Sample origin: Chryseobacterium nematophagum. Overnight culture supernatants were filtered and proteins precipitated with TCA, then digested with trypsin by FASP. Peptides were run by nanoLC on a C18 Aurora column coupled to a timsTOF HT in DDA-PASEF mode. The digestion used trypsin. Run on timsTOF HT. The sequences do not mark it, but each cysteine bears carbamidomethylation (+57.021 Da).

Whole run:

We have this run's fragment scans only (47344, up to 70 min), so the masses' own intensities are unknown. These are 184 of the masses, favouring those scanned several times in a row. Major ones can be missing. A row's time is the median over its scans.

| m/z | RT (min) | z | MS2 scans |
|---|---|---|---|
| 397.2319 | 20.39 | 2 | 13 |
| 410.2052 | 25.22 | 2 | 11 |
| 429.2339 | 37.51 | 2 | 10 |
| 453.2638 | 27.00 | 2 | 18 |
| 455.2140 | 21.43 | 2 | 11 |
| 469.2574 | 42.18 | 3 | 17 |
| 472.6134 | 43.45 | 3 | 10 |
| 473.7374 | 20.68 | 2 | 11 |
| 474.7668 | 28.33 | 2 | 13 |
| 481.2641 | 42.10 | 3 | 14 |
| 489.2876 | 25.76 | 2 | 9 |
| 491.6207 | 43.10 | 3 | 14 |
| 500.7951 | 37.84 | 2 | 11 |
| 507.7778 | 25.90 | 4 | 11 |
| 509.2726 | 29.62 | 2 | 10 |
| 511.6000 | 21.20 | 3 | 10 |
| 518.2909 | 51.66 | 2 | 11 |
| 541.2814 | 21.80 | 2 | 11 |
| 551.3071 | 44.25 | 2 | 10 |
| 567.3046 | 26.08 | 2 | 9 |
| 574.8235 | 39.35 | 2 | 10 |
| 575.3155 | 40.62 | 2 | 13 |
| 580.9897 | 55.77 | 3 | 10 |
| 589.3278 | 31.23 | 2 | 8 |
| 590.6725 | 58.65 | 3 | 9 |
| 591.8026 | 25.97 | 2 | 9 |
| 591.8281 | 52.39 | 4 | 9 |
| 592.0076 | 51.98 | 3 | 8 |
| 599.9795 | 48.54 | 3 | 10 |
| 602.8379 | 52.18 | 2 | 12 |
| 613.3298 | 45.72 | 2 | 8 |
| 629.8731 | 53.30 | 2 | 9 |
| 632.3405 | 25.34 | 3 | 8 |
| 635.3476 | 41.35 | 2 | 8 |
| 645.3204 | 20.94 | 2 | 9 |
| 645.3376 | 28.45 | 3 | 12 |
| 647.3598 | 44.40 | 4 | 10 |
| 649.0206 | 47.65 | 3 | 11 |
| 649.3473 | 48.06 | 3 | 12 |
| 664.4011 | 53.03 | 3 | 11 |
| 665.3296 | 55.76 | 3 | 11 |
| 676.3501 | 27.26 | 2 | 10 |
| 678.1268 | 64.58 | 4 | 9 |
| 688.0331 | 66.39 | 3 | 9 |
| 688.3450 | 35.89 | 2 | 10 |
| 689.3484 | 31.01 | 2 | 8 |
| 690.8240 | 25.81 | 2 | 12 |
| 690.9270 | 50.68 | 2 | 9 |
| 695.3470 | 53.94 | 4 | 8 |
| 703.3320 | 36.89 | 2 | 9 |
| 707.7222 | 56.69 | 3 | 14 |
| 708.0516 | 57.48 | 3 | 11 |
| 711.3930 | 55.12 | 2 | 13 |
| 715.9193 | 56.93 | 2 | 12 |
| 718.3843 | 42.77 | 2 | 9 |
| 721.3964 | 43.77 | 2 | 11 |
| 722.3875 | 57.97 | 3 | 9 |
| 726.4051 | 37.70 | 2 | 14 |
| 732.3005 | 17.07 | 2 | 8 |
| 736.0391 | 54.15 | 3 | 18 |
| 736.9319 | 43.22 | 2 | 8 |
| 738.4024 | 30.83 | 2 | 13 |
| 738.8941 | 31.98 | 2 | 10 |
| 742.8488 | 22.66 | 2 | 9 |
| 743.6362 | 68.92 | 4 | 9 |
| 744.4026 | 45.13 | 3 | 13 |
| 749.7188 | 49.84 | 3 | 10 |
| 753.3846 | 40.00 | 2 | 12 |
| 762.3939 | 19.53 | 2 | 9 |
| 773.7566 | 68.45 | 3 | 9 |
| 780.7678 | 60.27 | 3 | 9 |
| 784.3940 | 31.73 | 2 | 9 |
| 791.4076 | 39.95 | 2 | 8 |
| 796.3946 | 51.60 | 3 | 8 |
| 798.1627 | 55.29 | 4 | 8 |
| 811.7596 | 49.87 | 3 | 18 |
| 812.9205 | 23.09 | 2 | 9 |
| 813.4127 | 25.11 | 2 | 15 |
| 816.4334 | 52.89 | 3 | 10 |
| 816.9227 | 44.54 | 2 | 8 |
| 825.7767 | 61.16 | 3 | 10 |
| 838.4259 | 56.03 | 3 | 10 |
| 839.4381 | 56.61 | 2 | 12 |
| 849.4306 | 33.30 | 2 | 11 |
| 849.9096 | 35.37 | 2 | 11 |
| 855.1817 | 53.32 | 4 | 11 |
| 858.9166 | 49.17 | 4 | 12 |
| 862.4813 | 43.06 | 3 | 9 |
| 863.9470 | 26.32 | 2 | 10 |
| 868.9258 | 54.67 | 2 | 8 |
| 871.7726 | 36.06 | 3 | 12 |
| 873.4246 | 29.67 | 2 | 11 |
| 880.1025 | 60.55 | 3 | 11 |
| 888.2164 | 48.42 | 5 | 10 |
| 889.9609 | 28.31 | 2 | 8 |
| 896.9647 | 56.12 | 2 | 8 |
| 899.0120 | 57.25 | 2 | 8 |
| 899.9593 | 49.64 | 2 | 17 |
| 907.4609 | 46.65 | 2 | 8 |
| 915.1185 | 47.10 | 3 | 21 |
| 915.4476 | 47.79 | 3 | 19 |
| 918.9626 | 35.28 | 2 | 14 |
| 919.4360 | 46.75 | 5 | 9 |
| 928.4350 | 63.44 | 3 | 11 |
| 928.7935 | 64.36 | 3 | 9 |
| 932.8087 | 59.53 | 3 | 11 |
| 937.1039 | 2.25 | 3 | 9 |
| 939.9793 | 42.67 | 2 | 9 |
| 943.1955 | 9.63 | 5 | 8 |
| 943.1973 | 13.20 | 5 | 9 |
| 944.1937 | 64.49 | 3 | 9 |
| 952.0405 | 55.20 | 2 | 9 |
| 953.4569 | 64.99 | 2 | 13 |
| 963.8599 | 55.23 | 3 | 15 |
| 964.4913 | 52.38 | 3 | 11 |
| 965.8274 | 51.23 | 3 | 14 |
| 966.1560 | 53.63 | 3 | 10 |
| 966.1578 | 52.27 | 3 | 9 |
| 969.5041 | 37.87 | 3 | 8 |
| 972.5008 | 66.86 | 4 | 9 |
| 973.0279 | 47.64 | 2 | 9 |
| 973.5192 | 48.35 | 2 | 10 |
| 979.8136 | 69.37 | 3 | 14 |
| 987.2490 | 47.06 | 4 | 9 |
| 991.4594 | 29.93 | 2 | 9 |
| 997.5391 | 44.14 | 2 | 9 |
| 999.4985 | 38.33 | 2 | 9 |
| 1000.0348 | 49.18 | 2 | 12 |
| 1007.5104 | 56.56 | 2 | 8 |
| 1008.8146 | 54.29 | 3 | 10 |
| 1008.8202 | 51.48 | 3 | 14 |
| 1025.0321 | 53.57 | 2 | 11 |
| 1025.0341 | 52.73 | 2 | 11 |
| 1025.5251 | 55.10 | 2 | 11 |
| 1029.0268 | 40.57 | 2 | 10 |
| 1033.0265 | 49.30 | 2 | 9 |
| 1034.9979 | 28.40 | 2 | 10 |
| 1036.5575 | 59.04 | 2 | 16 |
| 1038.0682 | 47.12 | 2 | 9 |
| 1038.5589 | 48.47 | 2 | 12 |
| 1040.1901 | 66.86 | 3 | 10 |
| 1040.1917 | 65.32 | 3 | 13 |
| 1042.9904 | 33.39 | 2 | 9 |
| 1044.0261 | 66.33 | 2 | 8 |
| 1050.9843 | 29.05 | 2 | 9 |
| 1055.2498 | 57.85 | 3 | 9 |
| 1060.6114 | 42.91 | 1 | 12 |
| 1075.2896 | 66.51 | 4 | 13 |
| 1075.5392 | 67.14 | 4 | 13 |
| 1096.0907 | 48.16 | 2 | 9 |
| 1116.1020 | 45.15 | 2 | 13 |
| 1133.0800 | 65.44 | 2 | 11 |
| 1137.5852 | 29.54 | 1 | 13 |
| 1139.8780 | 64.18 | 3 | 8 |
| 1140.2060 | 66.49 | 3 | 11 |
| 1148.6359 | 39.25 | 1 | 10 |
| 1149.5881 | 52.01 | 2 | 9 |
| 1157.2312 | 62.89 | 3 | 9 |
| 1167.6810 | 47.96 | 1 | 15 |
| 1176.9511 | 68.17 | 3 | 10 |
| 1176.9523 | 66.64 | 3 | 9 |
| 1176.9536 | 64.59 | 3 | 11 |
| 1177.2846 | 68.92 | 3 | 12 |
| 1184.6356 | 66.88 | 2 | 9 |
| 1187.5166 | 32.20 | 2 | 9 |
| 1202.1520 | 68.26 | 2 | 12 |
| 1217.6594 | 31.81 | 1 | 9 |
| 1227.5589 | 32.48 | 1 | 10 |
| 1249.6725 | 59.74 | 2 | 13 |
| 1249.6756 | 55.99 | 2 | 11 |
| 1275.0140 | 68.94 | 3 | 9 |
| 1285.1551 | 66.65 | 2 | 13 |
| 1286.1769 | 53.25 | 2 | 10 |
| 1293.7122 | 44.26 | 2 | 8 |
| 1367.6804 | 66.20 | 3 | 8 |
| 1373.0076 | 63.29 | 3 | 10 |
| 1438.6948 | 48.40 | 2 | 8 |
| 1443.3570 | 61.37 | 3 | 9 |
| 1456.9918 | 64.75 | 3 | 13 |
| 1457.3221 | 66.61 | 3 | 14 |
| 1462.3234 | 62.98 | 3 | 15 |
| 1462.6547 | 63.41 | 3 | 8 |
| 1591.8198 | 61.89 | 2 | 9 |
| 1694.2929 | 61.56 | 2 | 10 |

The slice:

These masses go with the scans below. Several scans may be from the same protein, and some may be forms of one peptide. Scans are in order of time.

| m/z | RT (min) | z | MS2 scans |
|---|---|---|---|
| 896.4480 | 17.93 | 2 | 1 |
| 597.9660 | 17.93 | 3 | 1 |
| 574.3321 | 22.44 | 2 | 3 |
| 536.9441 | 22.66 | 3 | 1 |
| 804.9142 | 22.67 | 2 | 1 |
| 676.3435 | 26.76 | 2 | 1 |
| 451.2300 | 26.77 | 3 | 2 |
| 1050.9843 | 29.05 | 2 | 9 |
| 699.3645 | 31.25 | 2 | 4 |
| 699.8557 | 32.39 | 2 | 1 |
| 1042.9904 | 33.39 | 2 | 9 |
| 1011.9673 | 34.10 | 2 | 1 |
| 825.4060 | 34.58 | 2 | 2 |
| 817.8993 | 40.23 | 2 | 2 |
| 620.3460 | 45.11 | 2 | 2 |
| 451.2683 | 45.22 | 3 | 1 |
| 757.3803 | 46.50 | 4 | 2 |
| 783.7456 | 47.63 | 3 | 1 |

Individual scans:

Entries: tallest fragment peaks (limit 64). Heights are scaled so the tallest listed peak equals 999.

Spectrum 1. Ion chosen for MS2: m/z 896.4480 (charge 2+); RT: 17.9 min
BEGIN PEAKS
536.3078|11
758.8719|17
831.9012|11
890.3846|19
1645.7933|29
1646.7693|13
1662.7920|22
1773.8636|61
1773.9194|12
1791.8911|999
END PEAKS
Fragment annotation: y4 at 536.3078, b14++ at 758.8719, b9 at 890.3846, b15 at 1645.7933, prec at 1791.8911
First choice: NGSSTEAKDTHKFIEK (probable, 90%)
From: Lipoprotein (D1632_13195, A0A3M7L8L6)

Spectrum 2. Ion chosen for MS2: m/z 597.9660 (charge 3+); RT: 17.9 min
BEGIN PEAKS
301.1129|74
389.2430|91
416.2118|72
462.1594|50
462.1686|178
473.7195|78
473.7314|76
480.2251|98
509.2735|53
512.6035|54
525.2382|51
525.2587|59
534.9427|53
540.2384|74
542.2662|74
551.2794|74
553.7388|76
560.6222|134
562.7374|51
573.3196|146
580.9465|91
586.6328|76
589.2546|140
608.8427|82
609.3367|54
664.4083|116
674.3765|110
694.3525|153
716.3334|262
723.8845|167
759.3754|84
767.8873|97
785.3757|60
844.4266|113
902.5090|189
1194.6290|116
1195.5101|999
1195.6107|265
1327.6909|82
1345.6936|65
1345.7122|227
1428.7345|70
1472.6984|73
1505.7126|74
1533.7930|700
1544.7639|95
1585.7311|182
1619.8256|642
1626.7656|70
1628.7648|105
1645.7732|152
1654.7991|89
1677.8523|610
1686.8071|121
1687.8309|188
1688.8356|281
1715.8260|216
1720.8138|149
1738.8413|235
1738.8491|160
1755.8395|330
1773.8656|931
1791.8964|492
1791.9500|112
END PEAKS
Fragment annotation: y3 at 389.2430, AKDT internal at 416.2118, y8++ at 509.2735, y9++ at 573.3196, y10++ at 608.8427, y5 at 664.4083, y12++ at 723.8845, y7 at 902.5090, y11-H2O at 1327.6909, y11 at 1345.7122, y12-H2O at 1428.7345, y13 at 1533.7930, b15-NH3 at 1628.7648, b15 at 1645.7732, y15 at 1677.8523, prec at 1791.8964
First choice: NGSSTEAKDTHKFIEK (secure, 99%)
From: Lipoprotein (D1632_13195, A0A3M7L8L6)

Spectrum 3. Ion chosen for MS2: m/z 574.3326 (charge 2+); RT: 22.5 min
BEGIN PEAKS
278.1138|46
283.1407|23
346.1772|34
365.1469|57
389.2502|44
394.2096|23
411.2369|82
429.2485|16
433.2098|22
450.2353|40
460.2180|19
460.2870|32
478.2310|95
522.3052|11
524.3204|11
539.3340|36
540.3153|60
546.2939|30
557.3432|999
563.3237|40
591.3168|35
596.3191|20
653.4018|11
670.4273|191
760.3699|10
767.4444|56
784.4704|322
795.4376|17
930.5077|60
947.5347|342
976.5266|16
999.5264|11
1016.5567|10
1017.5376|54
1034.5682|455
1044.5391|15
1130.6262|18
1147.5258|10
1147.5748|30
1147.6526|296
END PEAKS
Fragment annotation: YN internal at 278.1138, PAN internal at 283.1407, b3-H2O at 346.1772, SYN internal at 365.1469, y3 at 389.2502, PANK internal at 411.2369, a4 at 450.2353, b4-H2O at 460.2180, y4 at 460.2870, b4 at 478.2310, y5-NH3 at 540.3153, y5 at 557.3432, a5 at 563.3237, b5 at 591.3168, y6-NH3 at 653.4018, y6 at 670.4273, y7-NH3 at 767.4444, y7 at 784.4704, y8-NH3 at 930.5077, y8 at 947.5347, y9-H2O at 1016.5567, y9-NH3 at 1017.5376, y9 at 1034.5682, prec at 1147.6526
First choice: ISYNIPANKK (secure, 99%)
From: Lipoprotein (D1632_13195, A0A3M7L8L6)

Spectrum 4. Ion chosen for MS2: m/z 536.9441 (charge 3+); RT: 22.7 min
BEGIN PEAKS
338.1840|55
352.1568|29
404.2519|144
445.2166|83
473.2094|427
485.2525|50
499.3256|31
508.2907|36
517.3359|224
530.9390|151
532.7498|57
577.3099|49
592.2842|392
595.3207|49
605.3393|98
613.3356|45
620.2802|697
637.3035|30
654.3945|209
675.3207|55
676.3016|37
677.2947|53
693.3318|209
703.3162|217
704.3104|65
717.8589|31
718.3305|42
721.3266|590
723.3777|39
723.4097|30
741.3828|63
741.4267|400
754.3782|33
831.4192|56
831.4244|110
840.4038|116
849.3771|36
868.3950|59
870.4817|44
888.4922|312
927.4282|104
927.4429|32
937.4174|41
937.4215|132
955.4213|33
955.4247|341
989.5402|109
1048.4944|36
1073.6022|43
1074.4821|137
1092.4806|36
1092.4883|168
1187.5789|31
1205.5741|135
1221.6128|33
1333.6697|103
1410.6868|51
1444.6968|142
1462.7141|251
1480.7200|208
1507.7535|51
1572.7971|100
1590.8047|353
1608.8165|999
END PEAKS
Fragment annotation: SHI internal at 338.1840, y3 at 404.2519, a5 at 445.2166, b5 at 473.2094, FSHI internal at 485.2525, y4-H2O at 499.3256, HIKE internal at 508.2907, y4 at 517.3359, prec-H2O+++ at 530.9390, a6 at 592.2842, b6 at 620.2802, y5 at 654.3945, a7 at 693.3318, b7-H2O at 703.3162, y13-H2O++ at 717.8589, b7 at 721.3266, y6-H2O at 723.4097, y6 at 741.4267, a8 at 840.4038, b8 at 868.3950, y7-H2O at 870.4817, y7 at 888.4922, a9 at 927.4282, b9-H2O at 937.4174, b9 at 955.4247, y8 at 989.5402, b10-H2O at 1074.4821, b10 at 1092.4883, b11 at 1205.5741, b12 at 1333.6697, b13-H2O at 1444.6968, b13 at 1462.7141, prec at 1608.8165
First choice: RDSGGFTFSHIKEK (secure, 99%)
From: Lipoprotein (D1632_13195, A0A3M7L8L6)

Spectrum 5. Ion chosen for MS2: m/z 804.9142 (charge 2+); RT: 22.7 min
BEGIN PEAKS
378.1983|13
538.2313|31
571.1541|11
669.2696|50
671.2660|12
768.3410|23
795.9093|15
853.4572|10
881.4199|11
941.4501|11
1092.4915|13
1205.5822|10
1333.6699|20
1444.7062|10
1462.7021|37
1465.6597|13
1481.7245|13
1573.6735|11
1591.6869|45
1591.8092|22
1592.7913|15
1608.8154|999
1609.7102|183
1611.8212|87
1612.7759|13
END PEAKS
The same neutral mass as scan 4, at another charge and at about the same time. The peaks in common include that scan's b10, b11, b12 and b13.
Fragment annotation: b10-NH3++ at 538.2313, prec-H2O++ at 795.9093, b10 at 1092.4915, b11 at 1205.5822, b12 at 1333.6699, b13-H2O at 1444.7062, b13 at 1462.7021, prec at 1608.8154
First choice: RDSGGFTFSHIKEK (probable, 90%)
From: Lipoprotein (D1632_13195, A0A3M7L8L6)

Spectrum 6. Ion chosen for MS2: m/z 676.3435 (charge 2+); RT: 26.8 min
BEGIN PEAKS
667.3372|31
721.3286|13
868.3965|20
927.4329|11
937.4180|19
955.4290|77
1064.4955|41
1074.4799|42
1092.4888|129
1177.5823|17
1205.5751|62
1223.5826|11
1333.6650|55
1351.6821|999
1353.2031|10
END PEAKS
Against scan 4, the neutral mass is about 257.14 Da lighter. The peaks in common include scan 4's b7, b8, b9, b10 and b11.
Fragment annotation: prec-H2O++ at 667.3372, b7 at 721.3286, b8 at 868.3965, a9 at 927.4329, b9-H2O at 937.4180, b9 at 955.4290, a10 at 1064.4955, b10-H2O at 1074.4799, b10 at 1092.4888, a11 at 1177.5823, b11 at 1205.5751, prec at 1351.6821
First choice: RDSGGFTFSHIK (probable, 90%)
From: Lipoprotein (D1632_13195, A0A3M7L8L6)

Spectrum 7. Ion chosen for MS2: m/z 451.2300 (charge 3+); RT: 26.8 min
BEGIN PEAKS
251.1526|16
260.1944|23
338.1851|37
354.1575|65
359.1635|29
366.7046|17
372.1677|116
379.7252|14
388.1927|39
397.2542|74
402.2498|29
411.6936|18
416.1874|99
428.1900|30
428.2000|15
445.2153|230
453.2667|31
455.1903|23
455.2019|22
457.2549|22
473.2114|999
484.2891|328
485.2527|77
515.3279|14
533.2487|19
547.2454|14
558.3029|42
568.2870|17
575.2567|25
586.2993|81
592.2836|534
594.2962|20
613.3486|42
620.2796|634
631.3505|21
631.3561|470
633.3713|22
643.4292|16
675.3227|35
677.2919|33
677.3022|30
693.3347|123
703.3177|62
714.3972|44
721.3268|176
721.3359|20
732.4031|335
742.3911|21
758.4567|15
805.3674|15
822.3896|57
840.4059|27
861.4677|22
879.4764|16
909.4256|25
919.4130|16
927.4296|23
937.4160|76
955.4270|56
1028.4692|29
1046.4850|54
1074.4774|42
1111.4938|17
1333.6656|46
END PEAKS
Compared with scan 4, this peptide measures about 257.14 Da lighter. Recurring here: that scan's b5, b6, b7 and b9. Shifted by that mass: scan 4's y4 to 260.1944 (y2 here), y5 to 397.2542 (y3 here), y6 to 484.2891 (y4 here), y7 to 631.3561 (y5 here), y8 to 732.4031 (y6 here).
Fragment annotation: HI internal at 251.1526, y2 at 260.1944, SHI internal at 338.1851, FSH-H2O internal at 354.1575, b3 at 359.1635, y6++ at 366.7046, FSH internal at 372.1677, a4 at 388.1927, y3 at 397.2542, b4 at 416.1874, a5 at 445.2153, b5-H2O at 455.2019, b5 at 473.2114, y4 at 484.2891, FSHI internal at 485.2527, a6 at 592.2836, y5-H2O at 613.3486, b6 at 620.2796, y5 at 631.3561, a7 at 693.3347, b7-H2O at 703.3177, y6-H2O at 714.3972, b7 at 721.3268, y6 at 732.4031, y7-H2O at 861.4677, y7 at 879.4764, a9 at 927.4296, b9-H2O at 937.4160, b9 at 955.4270, b10-H2O at 1074.4774
First choice: RDSGGFTFSHIK (secure, 99%)
From: Lipoprotein (D1632_13195, A0A3M7L8L6)

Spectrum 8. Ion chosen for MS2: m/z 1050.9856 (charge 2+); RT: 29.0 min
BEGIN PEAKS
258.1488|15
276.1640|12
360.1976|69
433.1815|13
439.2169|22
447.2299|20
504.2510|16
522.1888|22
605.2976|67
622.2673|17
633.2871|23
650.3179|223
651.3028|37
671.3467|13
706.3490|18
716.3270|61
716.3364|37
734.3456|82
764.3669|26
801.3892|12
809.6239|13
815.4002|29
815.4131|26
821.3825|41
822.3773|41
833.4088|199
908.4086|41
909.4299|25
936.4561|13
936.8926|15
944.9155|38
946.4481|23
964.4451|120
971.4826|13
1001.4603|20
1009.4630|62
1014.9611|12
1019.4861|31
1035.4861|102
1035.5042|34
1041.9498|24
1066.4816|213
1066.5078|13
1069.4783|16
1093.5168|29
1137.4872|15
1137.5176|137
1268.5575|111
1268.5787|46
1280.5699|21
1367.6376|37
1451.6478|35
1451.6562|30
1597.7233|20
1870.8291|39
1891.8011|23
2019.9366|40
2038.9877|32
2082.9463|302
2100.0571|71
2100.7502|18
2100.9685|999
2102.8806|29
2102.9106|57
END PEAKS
Fragment annotation: y2-H2O at 258.1488, b3 at 360.1976, y3 at 439.2169, b4 at 447.2299, b5 at 504.2510, b6 at 605.2976, y5-NH3 at 633.2871, y5 at 650.3179, a7 at 706.3490, b7-H2O at 716.3270, b7 at 734.3456, y6 at 764.3669, b8-H2O at 815.4002, y7 at 821.3825, b8 at 833.4088, y8 at 908.4086, a9 at 936.4561, y18++ at 944.9155, b9-H2O at 946.4481, b9 at 964.4451, y19++ at 1001.4603, y9 at 1009.4630, b10 at 1035.4861, y10 at 1066.4816, y11 at 1137.5176, y12 at 1268.5575, b13 at 1280.5699, y13 at 1367.6376, b15 at 1451.6478, y15 at 1597.7233, y18-H2O at 1870.8291, prec at 2100.9685
First choice: VIM[+15.9949]SGTEVMAGTSGNPNYEK (secure, 99%)
From: Lipoprotein (D1632_13195, A0A3M7L8L6)

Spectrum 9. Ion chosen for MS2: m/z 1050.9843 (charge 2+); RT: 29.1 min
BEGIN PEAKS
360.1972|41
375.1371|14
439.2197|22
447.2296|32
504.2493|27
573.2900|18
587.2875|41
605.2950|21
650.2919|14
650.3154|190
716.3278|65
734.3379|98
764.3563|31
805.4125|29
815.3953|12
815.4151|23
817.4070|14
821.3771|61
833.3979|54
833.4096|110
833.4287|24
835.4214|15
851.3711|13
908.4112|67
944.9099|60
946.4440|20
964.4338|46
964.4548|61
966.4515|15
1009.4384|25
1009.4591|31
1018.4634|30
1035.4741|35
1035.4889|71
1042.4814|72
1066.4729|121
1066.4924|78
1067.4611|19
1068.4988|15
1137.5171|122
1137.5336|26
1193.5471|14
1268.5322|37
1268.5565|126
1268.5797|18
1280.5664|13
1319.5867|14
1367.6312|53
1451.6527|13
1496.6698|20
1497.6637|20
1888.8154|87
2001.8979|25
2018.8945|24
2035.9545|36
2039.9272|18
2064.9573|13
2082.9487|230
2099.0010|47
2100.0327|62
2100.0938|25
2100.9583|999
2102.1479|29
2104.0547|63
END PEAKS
Same precursor as scan 8 and at about the same time. The peaks in common include that scan's y7, y8, y9, y10, y11, y12, y13 and y18++.
Fragment annotation: b3 at 360.1972, y3 at 439.2197, b4 at 447.2296, b5 at 504.2493, b6-H2O at 587.2875, b6 at 605.2950, y5 at 650.3154, b7-H2O at 716.3278, b7 at 734.3379, y6 at 764.3563, a8 at 805.4125, b8-H2O at 815.3953, y7 at 821.3771, b8 at 833.4096, y8 at 908.4112, y18++ at 944.9099, b9-H2O at 946.4440, b9 at 964.4548, y9 at 1009.4591, b10 at 1035.4889, prec-NH3++ at 1042.4814, y10 at 1066.4729, y11 at 1137.5171, b12 at 1193.5471, y12 at 1268.5565, b13 at 1280.5664, b14-H2O at 1319.5867, y13 at 1367.6312, b15 at 1451.6527, y14 at 1496.6698, y14 isotope at 1497.6637, y18 at 1888.8154, y19 at 2001.8979, prec at 2100.9583
First choice: VIM[+15.9949]SGTEVMAGTSGNPNYEK (secure, 99%)
From: Lipoprotein (D1632_13195, A0A3M7L8L6)

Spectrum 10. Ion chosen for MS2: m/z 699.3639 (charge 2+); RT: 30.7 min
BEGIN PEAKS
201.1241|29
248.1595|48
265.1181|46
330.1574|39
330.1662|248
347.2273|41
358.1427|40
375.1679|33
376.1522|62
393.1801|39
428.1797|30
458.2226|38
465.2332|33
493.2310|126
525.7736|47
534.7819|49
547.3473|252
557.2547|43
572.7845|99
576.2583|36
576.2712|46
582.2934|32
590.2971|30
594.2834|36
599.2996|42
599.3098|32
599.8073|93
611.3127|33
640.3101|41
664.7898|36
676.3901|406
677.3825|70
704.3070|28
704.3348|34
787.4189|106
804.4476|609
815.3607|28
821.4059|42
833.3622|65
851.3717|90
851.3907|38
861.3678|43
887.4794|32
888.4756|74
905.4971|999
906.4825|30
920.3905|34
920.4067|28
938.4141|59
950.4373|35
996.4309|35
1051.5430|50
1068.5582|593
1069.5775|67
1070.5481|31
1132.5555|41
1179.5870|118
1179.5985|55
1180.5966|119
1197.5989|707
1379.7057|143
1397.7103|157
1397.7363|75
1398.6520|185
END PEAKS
Fragment annotation: b2 at 201.1241, y2 at 248.1595, YT internal at 265.1181, b3 at 330.1662, y3 at 347.2273, YTQ-H2O internal at 375.1679, YTQ internal at 393.1801, QESL internal at 458.2226, a4 at 465.2332, b4 at 493.2310, y9-H2O++ at 525.7736, y9++ at 534.7819, y5 at 547.3473, b5-H2O at 576.2712, y10-H2O++ at 590.2971, b5 at 594.2834, y10++ at 599.2996, y6 at 676.3901, b6-H2O at 704.3348, y7-NH3 at 787.4189, y7 at 804.4476, b7-H2O at 833.3622, b7 at 851.3717, y8-H2O at 887.4794, y8-NH3 at 888.4756, y8 at 905.4971, b8-H2O at 920.4067, b8 at 938.4141, y9-NH3 at 1051.5430, y9 at 1068.5582, b10-H2O at 1132.5555, y10-H2O at 1179.5870, y10-H2O isotope at 1180.5966, y10 at 1197.5989, prec at 1397.7103
First choice: SIEYTQESLVTK (secure, 99%)
From: Lipoprotein (D1632_13195, A0A3M7L8L6)

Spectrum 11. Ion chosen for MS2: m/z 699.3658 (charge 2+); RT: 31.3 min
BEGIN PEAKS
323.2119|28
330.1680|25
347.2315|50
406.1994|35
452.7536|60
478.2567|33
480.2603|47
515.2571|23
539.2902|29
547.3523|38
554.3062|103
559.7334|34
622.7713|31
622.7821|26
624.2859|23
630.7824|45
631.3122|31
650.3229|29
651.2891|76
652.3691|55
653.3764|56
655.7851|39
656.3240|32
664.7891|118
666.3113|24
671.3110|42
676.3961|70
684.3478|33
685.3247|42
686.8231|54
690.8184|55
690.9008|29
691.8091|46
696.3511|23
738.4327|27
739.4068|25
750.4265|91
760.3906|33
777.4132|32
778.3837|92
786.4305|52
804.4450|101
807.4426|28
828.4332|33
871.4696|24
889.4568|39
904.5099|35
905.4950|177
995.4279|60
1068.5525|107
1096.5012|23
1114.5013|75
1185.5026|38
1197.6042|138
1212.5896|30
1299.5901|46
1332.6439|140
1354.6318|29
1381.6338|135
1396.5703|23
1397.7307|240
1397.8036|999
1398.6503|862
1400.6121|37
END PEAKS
The same precursor as scan 10. The peaks in common include that scan's b3, y3, y5, y6, y7, y8, y9 and y10.
Fragment annotation: b3 at 330.1680, y3 at 347.2315, y5 at 547.3523, y6 at 676.3961, y7-H2O at 786.4305, y7 at 804.4450, y8 at 905.4950, y9 at 1068.5525, y10 at 1197.6042, prec at 1397.7307
First choice: SIEYTQESLVTK (probable, 90%)
From: Lipoprotein (D1632_13195, A0A3M7L8L6)

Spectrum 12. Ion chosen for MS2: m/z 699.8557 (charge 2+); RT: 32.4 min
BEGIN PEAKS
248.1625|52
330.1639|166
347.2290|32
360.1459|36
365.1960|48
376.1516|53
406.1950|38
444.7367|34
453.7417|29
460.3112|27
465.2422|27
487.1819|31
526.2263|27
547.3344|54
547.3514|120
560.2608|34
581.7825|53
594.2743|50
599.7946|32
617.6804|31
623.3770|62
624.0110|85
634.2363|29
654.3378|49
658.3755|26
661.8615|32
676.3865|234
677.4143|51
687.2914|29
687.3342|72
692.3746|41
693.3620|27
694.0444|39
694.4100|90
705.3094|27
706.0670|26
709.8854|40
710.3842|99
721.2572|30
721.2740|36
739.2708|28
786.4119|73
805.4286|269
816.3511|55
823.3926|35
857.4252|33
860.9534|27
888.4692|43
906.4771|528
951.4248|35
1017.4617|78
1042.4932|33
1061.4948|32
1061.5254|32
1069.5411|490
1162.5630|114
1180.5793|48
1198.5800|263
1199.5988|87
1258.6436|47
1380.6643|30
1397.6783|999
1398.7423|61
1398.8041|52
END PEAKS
Relative to scan 11, this peptide measures about 0.98 Da heavier. The peaks in common include scan 11's b3, y3 and y6. Shifted by that mass: that scan's y7 to 805.4286, y8 to 906.4771, y9 to 1069.5411, y10 to 1198.5800.
Fragment annotation: y2 at 248.1625, b3 at 330.1639, y3 at 347.2290, IEY internal at 406.1950, y8-H2O++ at 444.7367, y8++ at 453.7417, y4 at 460.3112, b5 at 594.2743, y10++ at 599.7946, y6-H2O at 658.3755, y6 at 676.3865, b6-H2O at 705.3094, y7 at 805.4286, y8-H2O at 888.4692, y8 at 906.4771, y9 at 1069.5411, y10-H2O at 1180.5793, y10 at 1198.5800
First choice: SIEYTQ[+0.9840]ESLVTK (secure, 99%)
From: Lipoprotein (D1632_13195, A0A3M7L8L6)

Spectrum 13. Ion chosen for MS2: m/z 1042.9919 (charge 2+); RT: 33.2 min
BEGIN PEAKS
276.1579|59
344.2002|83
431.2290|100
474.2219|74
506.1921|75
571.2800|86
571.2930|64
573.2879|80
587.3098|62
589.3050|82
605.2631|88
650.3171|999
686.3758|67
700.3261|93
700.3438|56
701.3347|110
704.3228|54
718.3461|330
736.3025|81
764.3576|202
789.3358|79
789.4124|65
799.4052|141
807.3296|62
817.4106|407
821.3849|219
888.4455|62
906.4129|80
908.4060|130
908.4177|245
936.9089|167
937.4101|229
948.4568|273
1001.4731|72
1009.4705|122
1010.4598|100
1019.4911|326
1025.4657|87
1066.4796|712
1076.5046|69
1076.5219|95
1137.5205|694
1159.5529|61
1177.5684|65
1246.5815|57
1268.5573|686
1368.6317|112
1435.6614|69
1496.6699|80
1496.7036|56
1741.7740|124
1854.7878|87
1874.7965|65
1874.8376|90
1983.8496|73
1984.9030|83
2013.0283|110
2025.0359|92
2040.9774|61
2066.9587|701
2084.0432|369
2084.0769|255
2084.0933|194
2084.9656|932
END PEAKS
Compared with scan 9, this peptide measures about 15.98 Da lighter. Recurring here: scan 9's y6, y7, y8, y9, y10, y11, y12 and y14. Moved by the same mass: that scan's b6 to 589.3050, b7 to 718.3461, b8 to 817.4106, b9 to 948.4568, b10 to 1019.4911.
Fragment annotation: y2 at 276.1579, b3 at 344.2002, b4 at 431.2290, b6-H2O at 571.2930, b6 at 589.3050, y5 at 650.3171, b7-H2O at 700.3261, b7 at 718.3461, y6 at 764.3576, b8-H2O at 799.4052, b8 at 817.4106, y7 at 821.3849, y8 at 908.4060, y18++ at 936.9089, y18++ isotope at 937.4101, b9 at 948.4568, b10-H2O at 1001.4731, y9 at 1009.4705, b10 at 1019.4911, y10 at 1066.4796, b11 at 1076.5046, y11 at 1137.5205, b12-H2O at 1159.5529, b12 at 1177.5684, b13-H2O at 1246.5815, y12 at 1268.5573, b15 at 1435.6614, y14 at 1496.6699, y17 at 1741.7740, y18-H2O at 1854.7878, prec at 2084.9656
First choice: VIMSGTEVMAGTSGNPNYEK (secure, 99%)
From: Lipoprotein (D1632_13195, A0A3M7L8L6)

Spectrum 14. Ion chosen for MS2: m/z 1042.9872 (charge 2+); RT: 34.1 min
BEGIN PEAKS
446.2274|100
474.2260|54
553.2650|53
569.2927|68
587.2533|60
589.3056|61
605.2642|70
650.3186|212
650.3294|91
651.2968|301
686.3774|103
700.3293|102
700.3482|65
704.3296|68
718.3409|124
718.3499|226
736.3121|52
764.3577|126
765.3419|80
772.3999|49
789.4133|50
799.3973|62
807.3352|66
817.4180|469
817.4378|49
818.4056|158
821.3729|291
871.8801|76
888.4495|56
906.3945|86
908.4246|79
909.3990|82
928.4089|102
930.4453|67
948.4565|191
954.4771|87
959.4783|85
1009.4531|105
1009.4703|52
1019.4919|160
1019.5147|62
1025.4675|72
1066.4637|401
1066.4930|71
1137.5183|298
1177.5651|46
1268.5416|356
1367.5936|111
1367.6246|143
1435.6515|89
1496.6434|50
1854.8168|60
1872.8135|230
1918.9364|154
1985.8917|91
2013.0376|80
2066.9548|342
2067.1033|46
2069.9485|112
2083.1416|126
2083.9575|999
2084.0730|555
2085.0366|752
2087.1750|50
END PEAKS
The same precursor as scan 13. The peaks in common include that scan's y6, y7, y8, y9, y10, y11, y12 and y14.
Fragment annotation: y4 at 553.2650, b6 at 589.3056, y5 at 650.3186, b7-H2O at 700.3293, b7 at 718.3409, y6 at 764.3577, a8 at 789.4133, b8-H2O at 799.3973, b8 at 817.4180, y7 at 821.3729, y8 at 908.4246, y18-NH3++ at 928.4089, b9-H2O at 930.4453, b9 at 948.4565, y9 at 1009.4531, b10 at 1019.4919, y10 at 1066.4930, y11 at 1137.5183, b12 at 1177.5651, y12 at 1268.5416, y13 at 1367.6246, b15 at 1435.6515, y14 at 1496.6434, y18-H2O at 1854.8168, y18 at 1872.8135, y19 at 1985.8917
First choice: VIMSGTEVMAGTSGNPNYEK (secure, 99%)
From: Lipoprotein (D1632_13195, A0A3M7L8L6)

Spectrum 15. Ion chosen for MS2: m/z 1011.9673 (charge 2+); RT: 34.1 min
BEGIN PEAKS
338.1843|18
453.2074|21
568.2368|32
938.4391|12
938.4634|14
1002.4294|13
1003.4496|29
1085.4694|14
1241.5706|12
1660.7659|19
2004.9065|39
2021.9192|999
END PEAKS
Fragment annotation: y2 at 338.1843, y3 at 453.2074, y4 at 568.2368, y8 at 938.4634, prec-NH3++ at 1003.4496, b10 at 1085.4694, b12 at 1241.5706, y14 at 1660.7659
First choice: GSAFHNENIDGVTIN[+0.9840]DYR (probable, 90%)
From: Lipoprotein (D1632_13195, A0A3M7L8L6)

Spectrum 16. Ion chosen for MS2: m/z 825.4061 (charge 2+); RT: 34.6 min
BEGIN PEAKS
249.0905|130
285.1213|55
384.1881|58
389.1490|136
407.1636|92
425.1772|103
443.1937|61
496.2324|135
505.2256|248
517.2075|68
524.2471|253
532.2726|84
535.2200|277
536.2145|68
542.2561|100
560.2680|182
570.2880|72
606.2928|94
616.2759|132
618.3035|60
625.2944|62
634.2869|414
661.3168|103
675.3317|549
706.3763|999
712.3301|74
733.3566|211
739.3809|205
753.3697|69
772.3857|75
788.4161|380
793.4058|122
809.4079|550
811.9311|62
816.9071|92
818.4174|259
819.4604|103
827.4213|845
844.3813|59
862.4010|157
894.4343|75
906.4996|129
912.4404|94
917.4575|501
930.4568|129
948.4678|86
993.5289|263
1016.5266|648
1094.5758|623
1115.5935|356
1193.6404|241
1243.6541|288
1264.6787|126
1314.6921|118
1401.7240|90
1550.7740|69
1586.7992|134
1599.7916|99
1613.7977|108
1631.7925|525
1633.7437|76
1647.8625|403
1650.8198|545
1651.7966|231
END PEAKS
Fragment annotation: b2 at 249.0905, b4-H2O at 389.1490, b4 at 407.1636, y4 at 505.2256, b5-H2O at 517.2075, b5 at 535.2200, b6-CH4SO at 570.2880, a6 at 606.2928, b6-H2O at 616.2759, b6 at 634.2869, y6 at 675.3317, b7 at 733.3566, y7 at 788.4161, prec-CH4SO++ at 793.4058, b8-H2O at 844.3813, b8 at 862.4010, y8 at 917.4575, y9 at 1016.5266, y10 at 1115.5935, y11 at 1243.6541, y12 at 1314.6921, y13 at 1401.7240
First choice: M[+15.9949]TSAQVVELGLNDEK (secure, 99%)
From: Lipoprotein (D1632_13195, A0A3M7L8L6)

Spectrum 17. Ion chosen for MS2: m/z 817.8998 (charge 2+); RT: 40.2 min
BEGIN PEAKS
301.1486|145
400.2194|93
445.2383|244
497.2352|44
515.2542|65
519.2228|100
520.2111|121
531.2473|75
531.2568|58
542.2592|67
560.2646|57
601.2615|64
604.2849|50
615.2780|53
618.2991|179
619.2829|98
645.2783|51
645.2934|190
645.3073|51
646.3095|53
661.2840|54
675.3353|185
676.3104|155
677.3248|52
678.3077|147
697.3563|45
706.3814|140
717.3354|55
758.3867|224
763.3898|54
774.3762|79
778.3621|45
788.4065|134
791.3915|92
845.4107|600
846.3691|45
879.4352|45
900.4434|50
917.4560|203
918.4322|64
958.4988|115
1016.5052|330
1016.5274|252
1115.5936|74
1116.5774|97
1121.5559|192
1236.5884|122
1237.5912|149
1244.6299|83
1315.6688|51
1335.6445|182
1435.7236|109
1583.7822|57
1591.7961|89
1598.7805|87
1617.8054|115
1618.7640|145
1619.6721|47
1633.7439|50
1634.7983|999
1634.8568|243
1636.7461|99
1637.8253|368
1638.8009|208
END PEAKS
Against scan 16, the neutral mass is about 15.01 Da lighter. Shared peaks include that scan's y6, y7, y8, y9 and y10. Moved by the same mass: scan 16's b5 to 520.2111, b6 to 619.2829.
Fragment annotation: b5 at 520.2111, b6-H2O at 601.2615, y5 at 618.2991, b6 at 619.2829, y6 at 675.3353, y7 at 788.4065, y8-NH3 at 900.4434, y8 at 917.4560, y9 at 1016.5274, y10 at 1115.5936, b12 at 1244.6299, y12 at 1315.6688, prec at 1634.7983
First choice: MTSAQ[+0.9840]VVELGLNDEK (probable, 85%)
From: Lipoprotein (D1632_13195, A0A3M7L8L6)

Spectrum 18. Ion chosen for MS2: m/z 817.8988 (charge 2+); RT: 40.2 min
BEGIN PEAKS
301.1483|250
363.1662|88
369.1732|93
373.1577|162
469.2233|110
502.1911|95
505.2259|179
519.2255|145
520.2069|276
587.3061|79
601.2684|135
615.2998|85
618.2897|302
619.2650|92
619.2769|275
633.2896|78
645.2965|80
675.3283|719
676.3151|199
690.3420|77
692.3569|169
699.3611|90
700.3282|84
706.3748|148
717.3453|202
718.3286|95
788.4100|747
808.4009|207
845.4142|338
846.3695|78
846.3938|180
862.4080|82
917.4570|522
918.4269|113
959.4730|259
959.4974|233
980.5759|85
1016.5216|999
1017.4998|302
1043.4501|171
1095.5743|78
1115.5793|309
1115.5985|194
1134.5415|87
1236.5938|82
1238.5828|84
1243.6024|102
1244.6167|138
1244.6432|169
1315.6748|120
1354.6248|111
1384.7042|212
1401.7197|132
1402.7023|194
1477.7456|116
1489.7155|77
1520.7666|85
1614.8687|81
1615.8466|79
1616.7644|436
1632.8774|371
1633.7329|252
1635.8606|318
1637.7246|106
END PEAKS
The same precursor as scan 17 and at about the same time. Shared peaks include that scan's b6, b12, y6, y7, y8, y9, y10 and y12.
Fragment annotation: b4-H2O at 373.1577, b5-H2O at 502.1911, y4 at 505.2259, b5 at 520.2069, b6-H2O at 601.2684, b6 at 619.2769, y6 at 675.3283, b7-H2O at 700.3282, y7 at 788.4100, y8 at 917.4570, y9 at 1016.5216, b10 at 1017.4998, y10 at 1115.5985, b12 at 1244.6167, y11 at 1244.6432, y12 at 1315.6748, y13-H2O at 1384.7042, y13 at 1402.7023
First choice: MTSAQ[+0.9840]VVELGLNDEK (secure, 98%)
From: Lipoprotein (D1632_13195, A0A3M7L8L6)

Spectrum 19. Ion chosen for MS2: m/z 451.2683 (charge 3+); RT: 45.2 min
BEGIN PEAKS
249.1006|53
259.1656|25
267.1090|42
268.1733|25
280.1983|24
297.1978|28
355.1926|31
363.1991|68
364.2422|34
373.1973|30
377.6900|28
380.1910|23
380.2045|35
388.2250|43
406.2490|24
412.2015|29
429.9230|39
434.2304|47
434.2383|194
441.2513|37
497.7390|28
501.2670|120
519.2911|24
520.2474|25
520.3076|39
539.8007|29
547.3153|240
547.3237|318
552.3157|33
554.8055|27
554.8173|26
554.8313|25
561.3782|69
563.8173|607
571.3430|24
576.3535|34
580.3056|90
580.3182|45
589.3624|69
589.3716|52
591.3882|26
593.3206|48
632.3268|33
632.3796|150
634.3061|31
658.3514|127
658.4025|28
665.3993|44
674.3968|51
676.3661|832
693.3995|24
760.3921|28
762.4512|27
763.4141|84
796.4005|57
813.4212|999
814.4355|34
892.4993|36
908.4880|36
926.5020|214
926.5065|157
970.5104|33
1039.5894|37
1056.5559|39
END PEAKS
Fragment annotation: y4 at 519.2911, a5 at 561.3782, b5 at 589.3716, y5 at 632.3796, y6 at 763.4141, y7 at 926.5020
First choice: KIAIYMIQMIK (probable, 90%)
From: Lipoprotein (D1632_13195, A0A3M7L8L6)

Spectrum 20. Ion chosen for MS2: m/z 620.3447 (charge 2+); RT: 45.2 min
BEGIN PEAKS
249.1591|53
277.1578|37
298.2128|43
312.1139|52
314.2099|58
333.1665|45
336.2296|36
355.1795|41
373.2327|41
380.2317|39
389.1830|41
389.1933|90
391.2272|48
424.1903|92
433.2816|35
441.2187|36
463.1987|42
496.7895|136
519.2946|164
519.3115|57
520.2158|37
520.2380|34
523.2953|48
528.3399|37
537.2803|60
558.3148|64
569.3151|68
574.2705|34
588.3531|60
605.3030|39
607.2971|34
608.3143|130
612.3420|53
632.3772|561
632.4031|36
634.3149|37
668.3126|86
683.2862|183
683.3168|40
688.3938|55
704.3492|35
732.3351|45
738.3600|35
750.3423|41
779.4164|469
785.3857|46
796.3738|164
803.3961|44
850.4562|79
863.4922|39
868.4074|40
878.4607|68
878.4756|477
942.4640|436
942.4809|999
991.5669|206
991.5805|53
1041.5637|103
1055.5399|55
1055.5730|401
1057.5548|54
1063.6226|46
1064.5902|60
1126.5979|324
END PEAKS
Fragment annotation: b3 at 298.2128, M[+15.9949]IQ internal at 389.1830, IYM[+15.9949] internal at 424.1903, y4 at 519.2946, b5 at 608.3143, y5 at 632.3772, y6 at 779.4164, y7-CH4SO at 878.4756, y7 at 942.4809, y8-CH4SO at 991.5669, y8 at 1055.5730, y9 at 1126.5979
First choice: IAIYM[+15.9949]IQMIK (secure, 99%)
From: Lipoprotein (D1632_13195, A0A3M7L8L6)

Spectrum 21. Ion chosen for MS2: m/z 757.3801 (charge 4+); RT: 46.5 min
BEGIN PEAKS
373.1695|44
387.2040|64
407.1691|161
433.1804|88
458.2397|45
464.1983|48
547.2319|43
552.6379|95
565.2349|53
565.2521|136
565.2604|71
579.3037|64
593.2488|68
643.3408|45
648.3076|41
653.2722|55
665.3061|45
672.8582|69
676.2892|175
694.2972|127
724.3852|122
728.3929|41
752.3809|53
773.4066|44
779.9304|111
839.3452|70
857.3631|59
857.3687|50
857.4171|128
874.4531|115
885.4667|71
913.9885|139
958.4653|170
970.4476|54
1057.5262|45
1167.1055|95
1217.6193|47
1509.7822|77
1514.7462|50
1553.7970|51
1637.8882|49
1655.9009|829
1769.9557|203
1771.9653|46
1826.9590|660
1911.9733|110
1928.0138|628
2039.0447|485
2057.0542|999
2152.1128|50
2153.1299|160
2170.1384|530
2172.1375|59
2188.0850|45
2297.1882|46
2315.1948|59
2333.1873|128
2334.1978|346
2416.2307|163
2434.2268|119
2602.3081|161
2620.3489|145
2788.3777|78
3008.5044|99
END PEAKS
Fragment annotation: WW internal at 373.1695, b3 at 407.1691, y15+++ at 552.6379, a4 at 565.2604, b4 at 593.2488, y18+++ at 643.3408, y12++ at 672.8582, b5-H2O at 676.2892, b5 at 694.2972, y14++ at 779.9304, b6-H2O at 839.3452, b6 at 857.3631, y16++ at 885.4667, y17++ at 913.9885, b7 at 970.4476, y21++ at 1167.1055, y22++ at 1217.6193, y15-H2O at 1637.8882, y15 at 1655.9009, y16 at 1769.9557, y17 at 1826.9590, y18 at 1928.0138, y19-H2O at 2039.0447, y19 at 2057.0542, y20-H2O at 2152.1128, y20-NH3 at 2153.1299, y20 at 2170.1384, y21-H2O at 2315.1948, y21 at 2333.1873, y21 isotope at 2334.1978, y22-H2O at 2416.2307, y22 at 2434.2268, y23-H2O at 2602.3081, y23 at 2620.3489, y24-H2O at 2788.3777
First choice: YGWWTYIETGNPTIRPVASSEKDEVK (probable, 90%)
From: Lipoprotein (D1632_13195, A0A3M7L8L6)

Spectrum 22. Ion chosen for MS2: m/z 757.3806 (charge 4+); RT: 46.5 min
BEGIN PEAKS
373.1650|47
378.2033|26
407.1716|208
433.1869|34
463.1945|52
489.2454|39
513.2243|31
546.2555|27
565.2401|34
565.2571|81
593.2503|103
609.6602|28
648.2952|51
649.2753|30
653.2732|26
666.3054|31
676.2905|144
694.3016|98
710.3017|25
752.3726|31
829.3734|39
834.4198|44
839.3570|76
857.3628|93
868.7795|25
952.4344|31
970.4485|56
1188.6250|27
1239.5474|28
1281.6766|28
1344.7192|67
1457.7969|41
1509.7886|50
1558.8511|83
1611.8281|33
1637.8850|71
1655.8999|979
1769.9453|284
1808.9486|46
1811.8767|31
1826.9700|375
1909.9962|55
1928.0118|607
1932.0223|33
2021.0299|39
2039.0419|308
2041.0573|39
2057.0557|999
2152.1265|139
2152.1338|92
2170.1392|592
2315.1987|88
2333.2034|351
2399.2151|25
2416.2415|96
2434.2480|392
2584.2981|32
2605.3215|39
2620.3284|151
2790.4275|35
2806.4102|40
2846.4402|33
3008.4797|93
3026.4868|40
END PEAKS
The same precursor as scan 21 and at about the same time. Recurring here: that scan's y16, y17, y18, y19, y20, y21, y22 and y23.
Fragment annotation: WW internal at 373.1650, TYI internal at 378.2033, b3 at 407.1716, a4 at 565.2571, b4 at 593.2503, y17+++ at 609.6602, a5 at 666.3054, b5-H2O at 676.2905, b5 at 694.3016, a6 at 829.3734, y7 at 834.4198, b6-H2O at 839.3570, b6 at 857.3628, b7-H2O at 952.4344, b7 at 970.4485, b10-H2O at 1239.5474, y12 at 1344.7192, y13 at 1457.7969, y14 at 1558.8511, y15-H2O at 1637.8850, y15 at 1655.8999, y16 at 1769.9453, y17-H2O at 1808.9486, y17 at 1826.9700, y18-H2O at 1909.9962, y18 at 1928.0118, y19-H2O at 2039.0419, y19 at 2057.0557, y20-H2O at 2152.1265, y20 at 2170.1392, y21-H2O at 2315.1987, y21 at 2333.2034, y22-H2O at 2416.2415, y22 at 2434.2480, y23 at 2620.3284, y24 at 2806.4102, prec at 3026.4868
First choice: YGWWTYIETGNPTIRPVASSEKDEVK (secure, 99%)
From: Lipoprotein (D1632_13195, A0A3M7L8L6)

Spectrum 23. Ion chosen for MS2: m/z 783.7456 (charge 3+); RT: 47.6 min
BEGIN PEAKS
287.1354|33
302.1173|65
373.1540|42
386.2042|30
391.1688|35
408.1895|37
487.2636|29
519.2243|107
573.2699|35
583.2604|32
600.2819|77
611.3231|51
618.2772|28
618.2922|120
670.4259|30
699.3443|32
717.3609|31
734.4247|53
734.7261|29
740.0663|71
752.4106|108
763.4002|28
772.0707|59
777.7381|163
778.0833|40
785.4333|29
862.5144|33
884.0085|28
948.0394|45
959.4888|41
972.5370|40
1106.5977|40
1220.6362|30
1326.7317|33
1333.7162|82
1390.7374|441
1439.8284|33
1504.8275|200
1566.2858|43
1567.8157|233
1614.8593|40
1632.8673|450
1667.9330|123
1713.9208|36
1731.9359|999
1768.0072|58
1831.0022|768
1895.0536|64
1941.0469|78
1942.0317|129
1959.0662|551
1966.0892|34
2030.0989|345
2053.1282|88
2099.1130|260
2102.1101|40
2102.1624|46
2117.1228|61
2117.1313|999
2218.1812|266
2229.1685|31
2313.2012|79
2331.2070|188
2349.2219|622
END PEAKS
Compared with scan 18, the neutral mass is about 714.43 Da heavier. Moved by the same mass: that scan's y11 to 1959.0662 (y17 here), y12 to 2030.0989 (y18 here), y13 to 2117.1313 (y19 here).
Fragment annotation: SAQ internal at 287.1354, b3-H2O at 302.1173, b4-H2O at 373.1540, SAQV internal at 386.2042, b4 at 391.1688, b5 at 519.2243, b6-H2O at 600.2819, b6 at 618.2922, y6-CH4SO at 670.4259, b7-H2O at 699.3443, b7 at 717.3609, y6 at 734.4247, y20+++ at 740.0663, y13++ at 752.4106, prec-H2O+++ at 777.7381, y7 at 862.5144, b9 at 959.4888, y9 at 1106.5977, y10 at 1220.6362, y12-CH4SO at 1326.7317, y11 at 1333.7162, y12 at 1390.7374, y13-CH4SO at 1439.8284, y14-H2O at 1614.8593, y14 at 1632.8673, y15-CH4SO at 1667.9330, y15-H2O at 1713.9208, y15 at 1731.9359, y16 at 1831.0022, y17-CH4SO at 1895.0536, y17-H2O at 1941.0469, y17-NH3 at 1942.0317, y17 at 1959.0662, y18-CH4SO at 1966.0892, y18 at 2030.0989, y19-CH4SO at 2053.1282, y19-H2O at 2099.1130, y19 at 2117.1313, y20 at 2218.1812, prec at 2349.2219
First choice: MTSAQVVELGLNDEKIM[+15.9949]SLVR (secure, 99%)
From: Lipoprotein (D1632_13195, A0A3M7L8L6)

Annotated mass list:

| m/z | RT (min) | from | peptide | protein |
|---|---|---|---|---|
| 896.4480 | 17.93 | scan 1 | NGSSTEAKDTHKFIEK | Lipoprotein (A0A3M7L8L6) |
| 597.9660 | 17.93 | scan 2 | NGSSTEAKDTHKFIEK | Lipoprotein (A0A3M7L8L6) |
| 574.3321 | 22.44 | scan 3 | ISYNIPANKK | Lipoprotein (A0A3M7L8L6) |
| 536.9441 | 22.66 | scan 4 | RDSGGFTFSHIKEK | Lipoprotein (A0A3M7L8L6) |
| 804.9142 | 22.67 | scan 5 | RDSGGFTFSHIKEK | Lipoprotein (A0A3M7L8L6) |
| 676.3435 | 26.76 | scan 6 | RDSGGFTFSHIK | Lipoprotein (A0A3M7L8L6) |
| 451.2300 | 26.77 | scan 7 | RDSGGFTFSHIK | Lipoprotein (A0A3M7L8L6) |
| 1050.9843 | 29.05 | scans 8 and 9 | VIM[+15.9949]SGTEVMAGTSGNPNYEK | Lipoprotein (A0A3M7L8L6) |
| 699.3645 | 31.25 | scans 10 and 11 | SIEYTQESLVTK | Lipoprotein (A0A3M7L8L6) |
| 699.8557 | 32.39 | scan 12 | SIEYTQ[+0.9840]ESLVTK | Lipoprotein (A0A3M7L8L6) |
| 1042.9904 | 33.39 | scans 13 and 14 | VIMSGTEVMAGTSGNPNYEK | Lipoprotein (A0A3M7L8L6) |
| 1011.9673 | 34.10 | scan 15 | GSAFHNENIDGVTIN[+0.9840]DYR | Lipoprotein (A0A3M7L8L6) |
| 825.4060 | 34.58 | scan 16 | M[+15.9949]TSAQVVELGLNDEK | Lipoprotein (A0A3M7L8L6) |
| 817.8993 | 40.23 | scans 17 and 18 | MTSAQ[+0.9840]VVELGLNDEK | Lipoprotein (A0A3M7L8L6) |
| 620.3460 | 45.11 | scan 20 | IAIYM[+15.9949]IQMIK | Lipoprotein (A0A3M7L8L6) |
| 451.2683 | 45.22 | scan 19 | KIAIYMIQMIK | Lipoprotein (A0A3M7L8L6) |
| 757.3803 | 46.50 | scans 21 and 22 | YGWWTYIETGNPTIRPVASSEKDEVK | Lipoprotein (A0A3M7L8L6) |
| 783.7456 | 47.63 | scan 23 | MTSAQVVELGLNDEKIM[+15.9949]SLVR | Lipoprotein (A0A3M7L8L6) |

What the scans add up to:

- Scans 1, 2, 3, 4, 5, 6, 7, 8, 9, 10, 11, 12, 13, 14, 15, 16, 17, 18, 19, 20, 21, 22 and 23: 12 peptides of Lipoprotein (D1632_13195, A0A3M7L8L6). These scans cover residues 73-125, 139-196 and 227-262 of its 344 residues.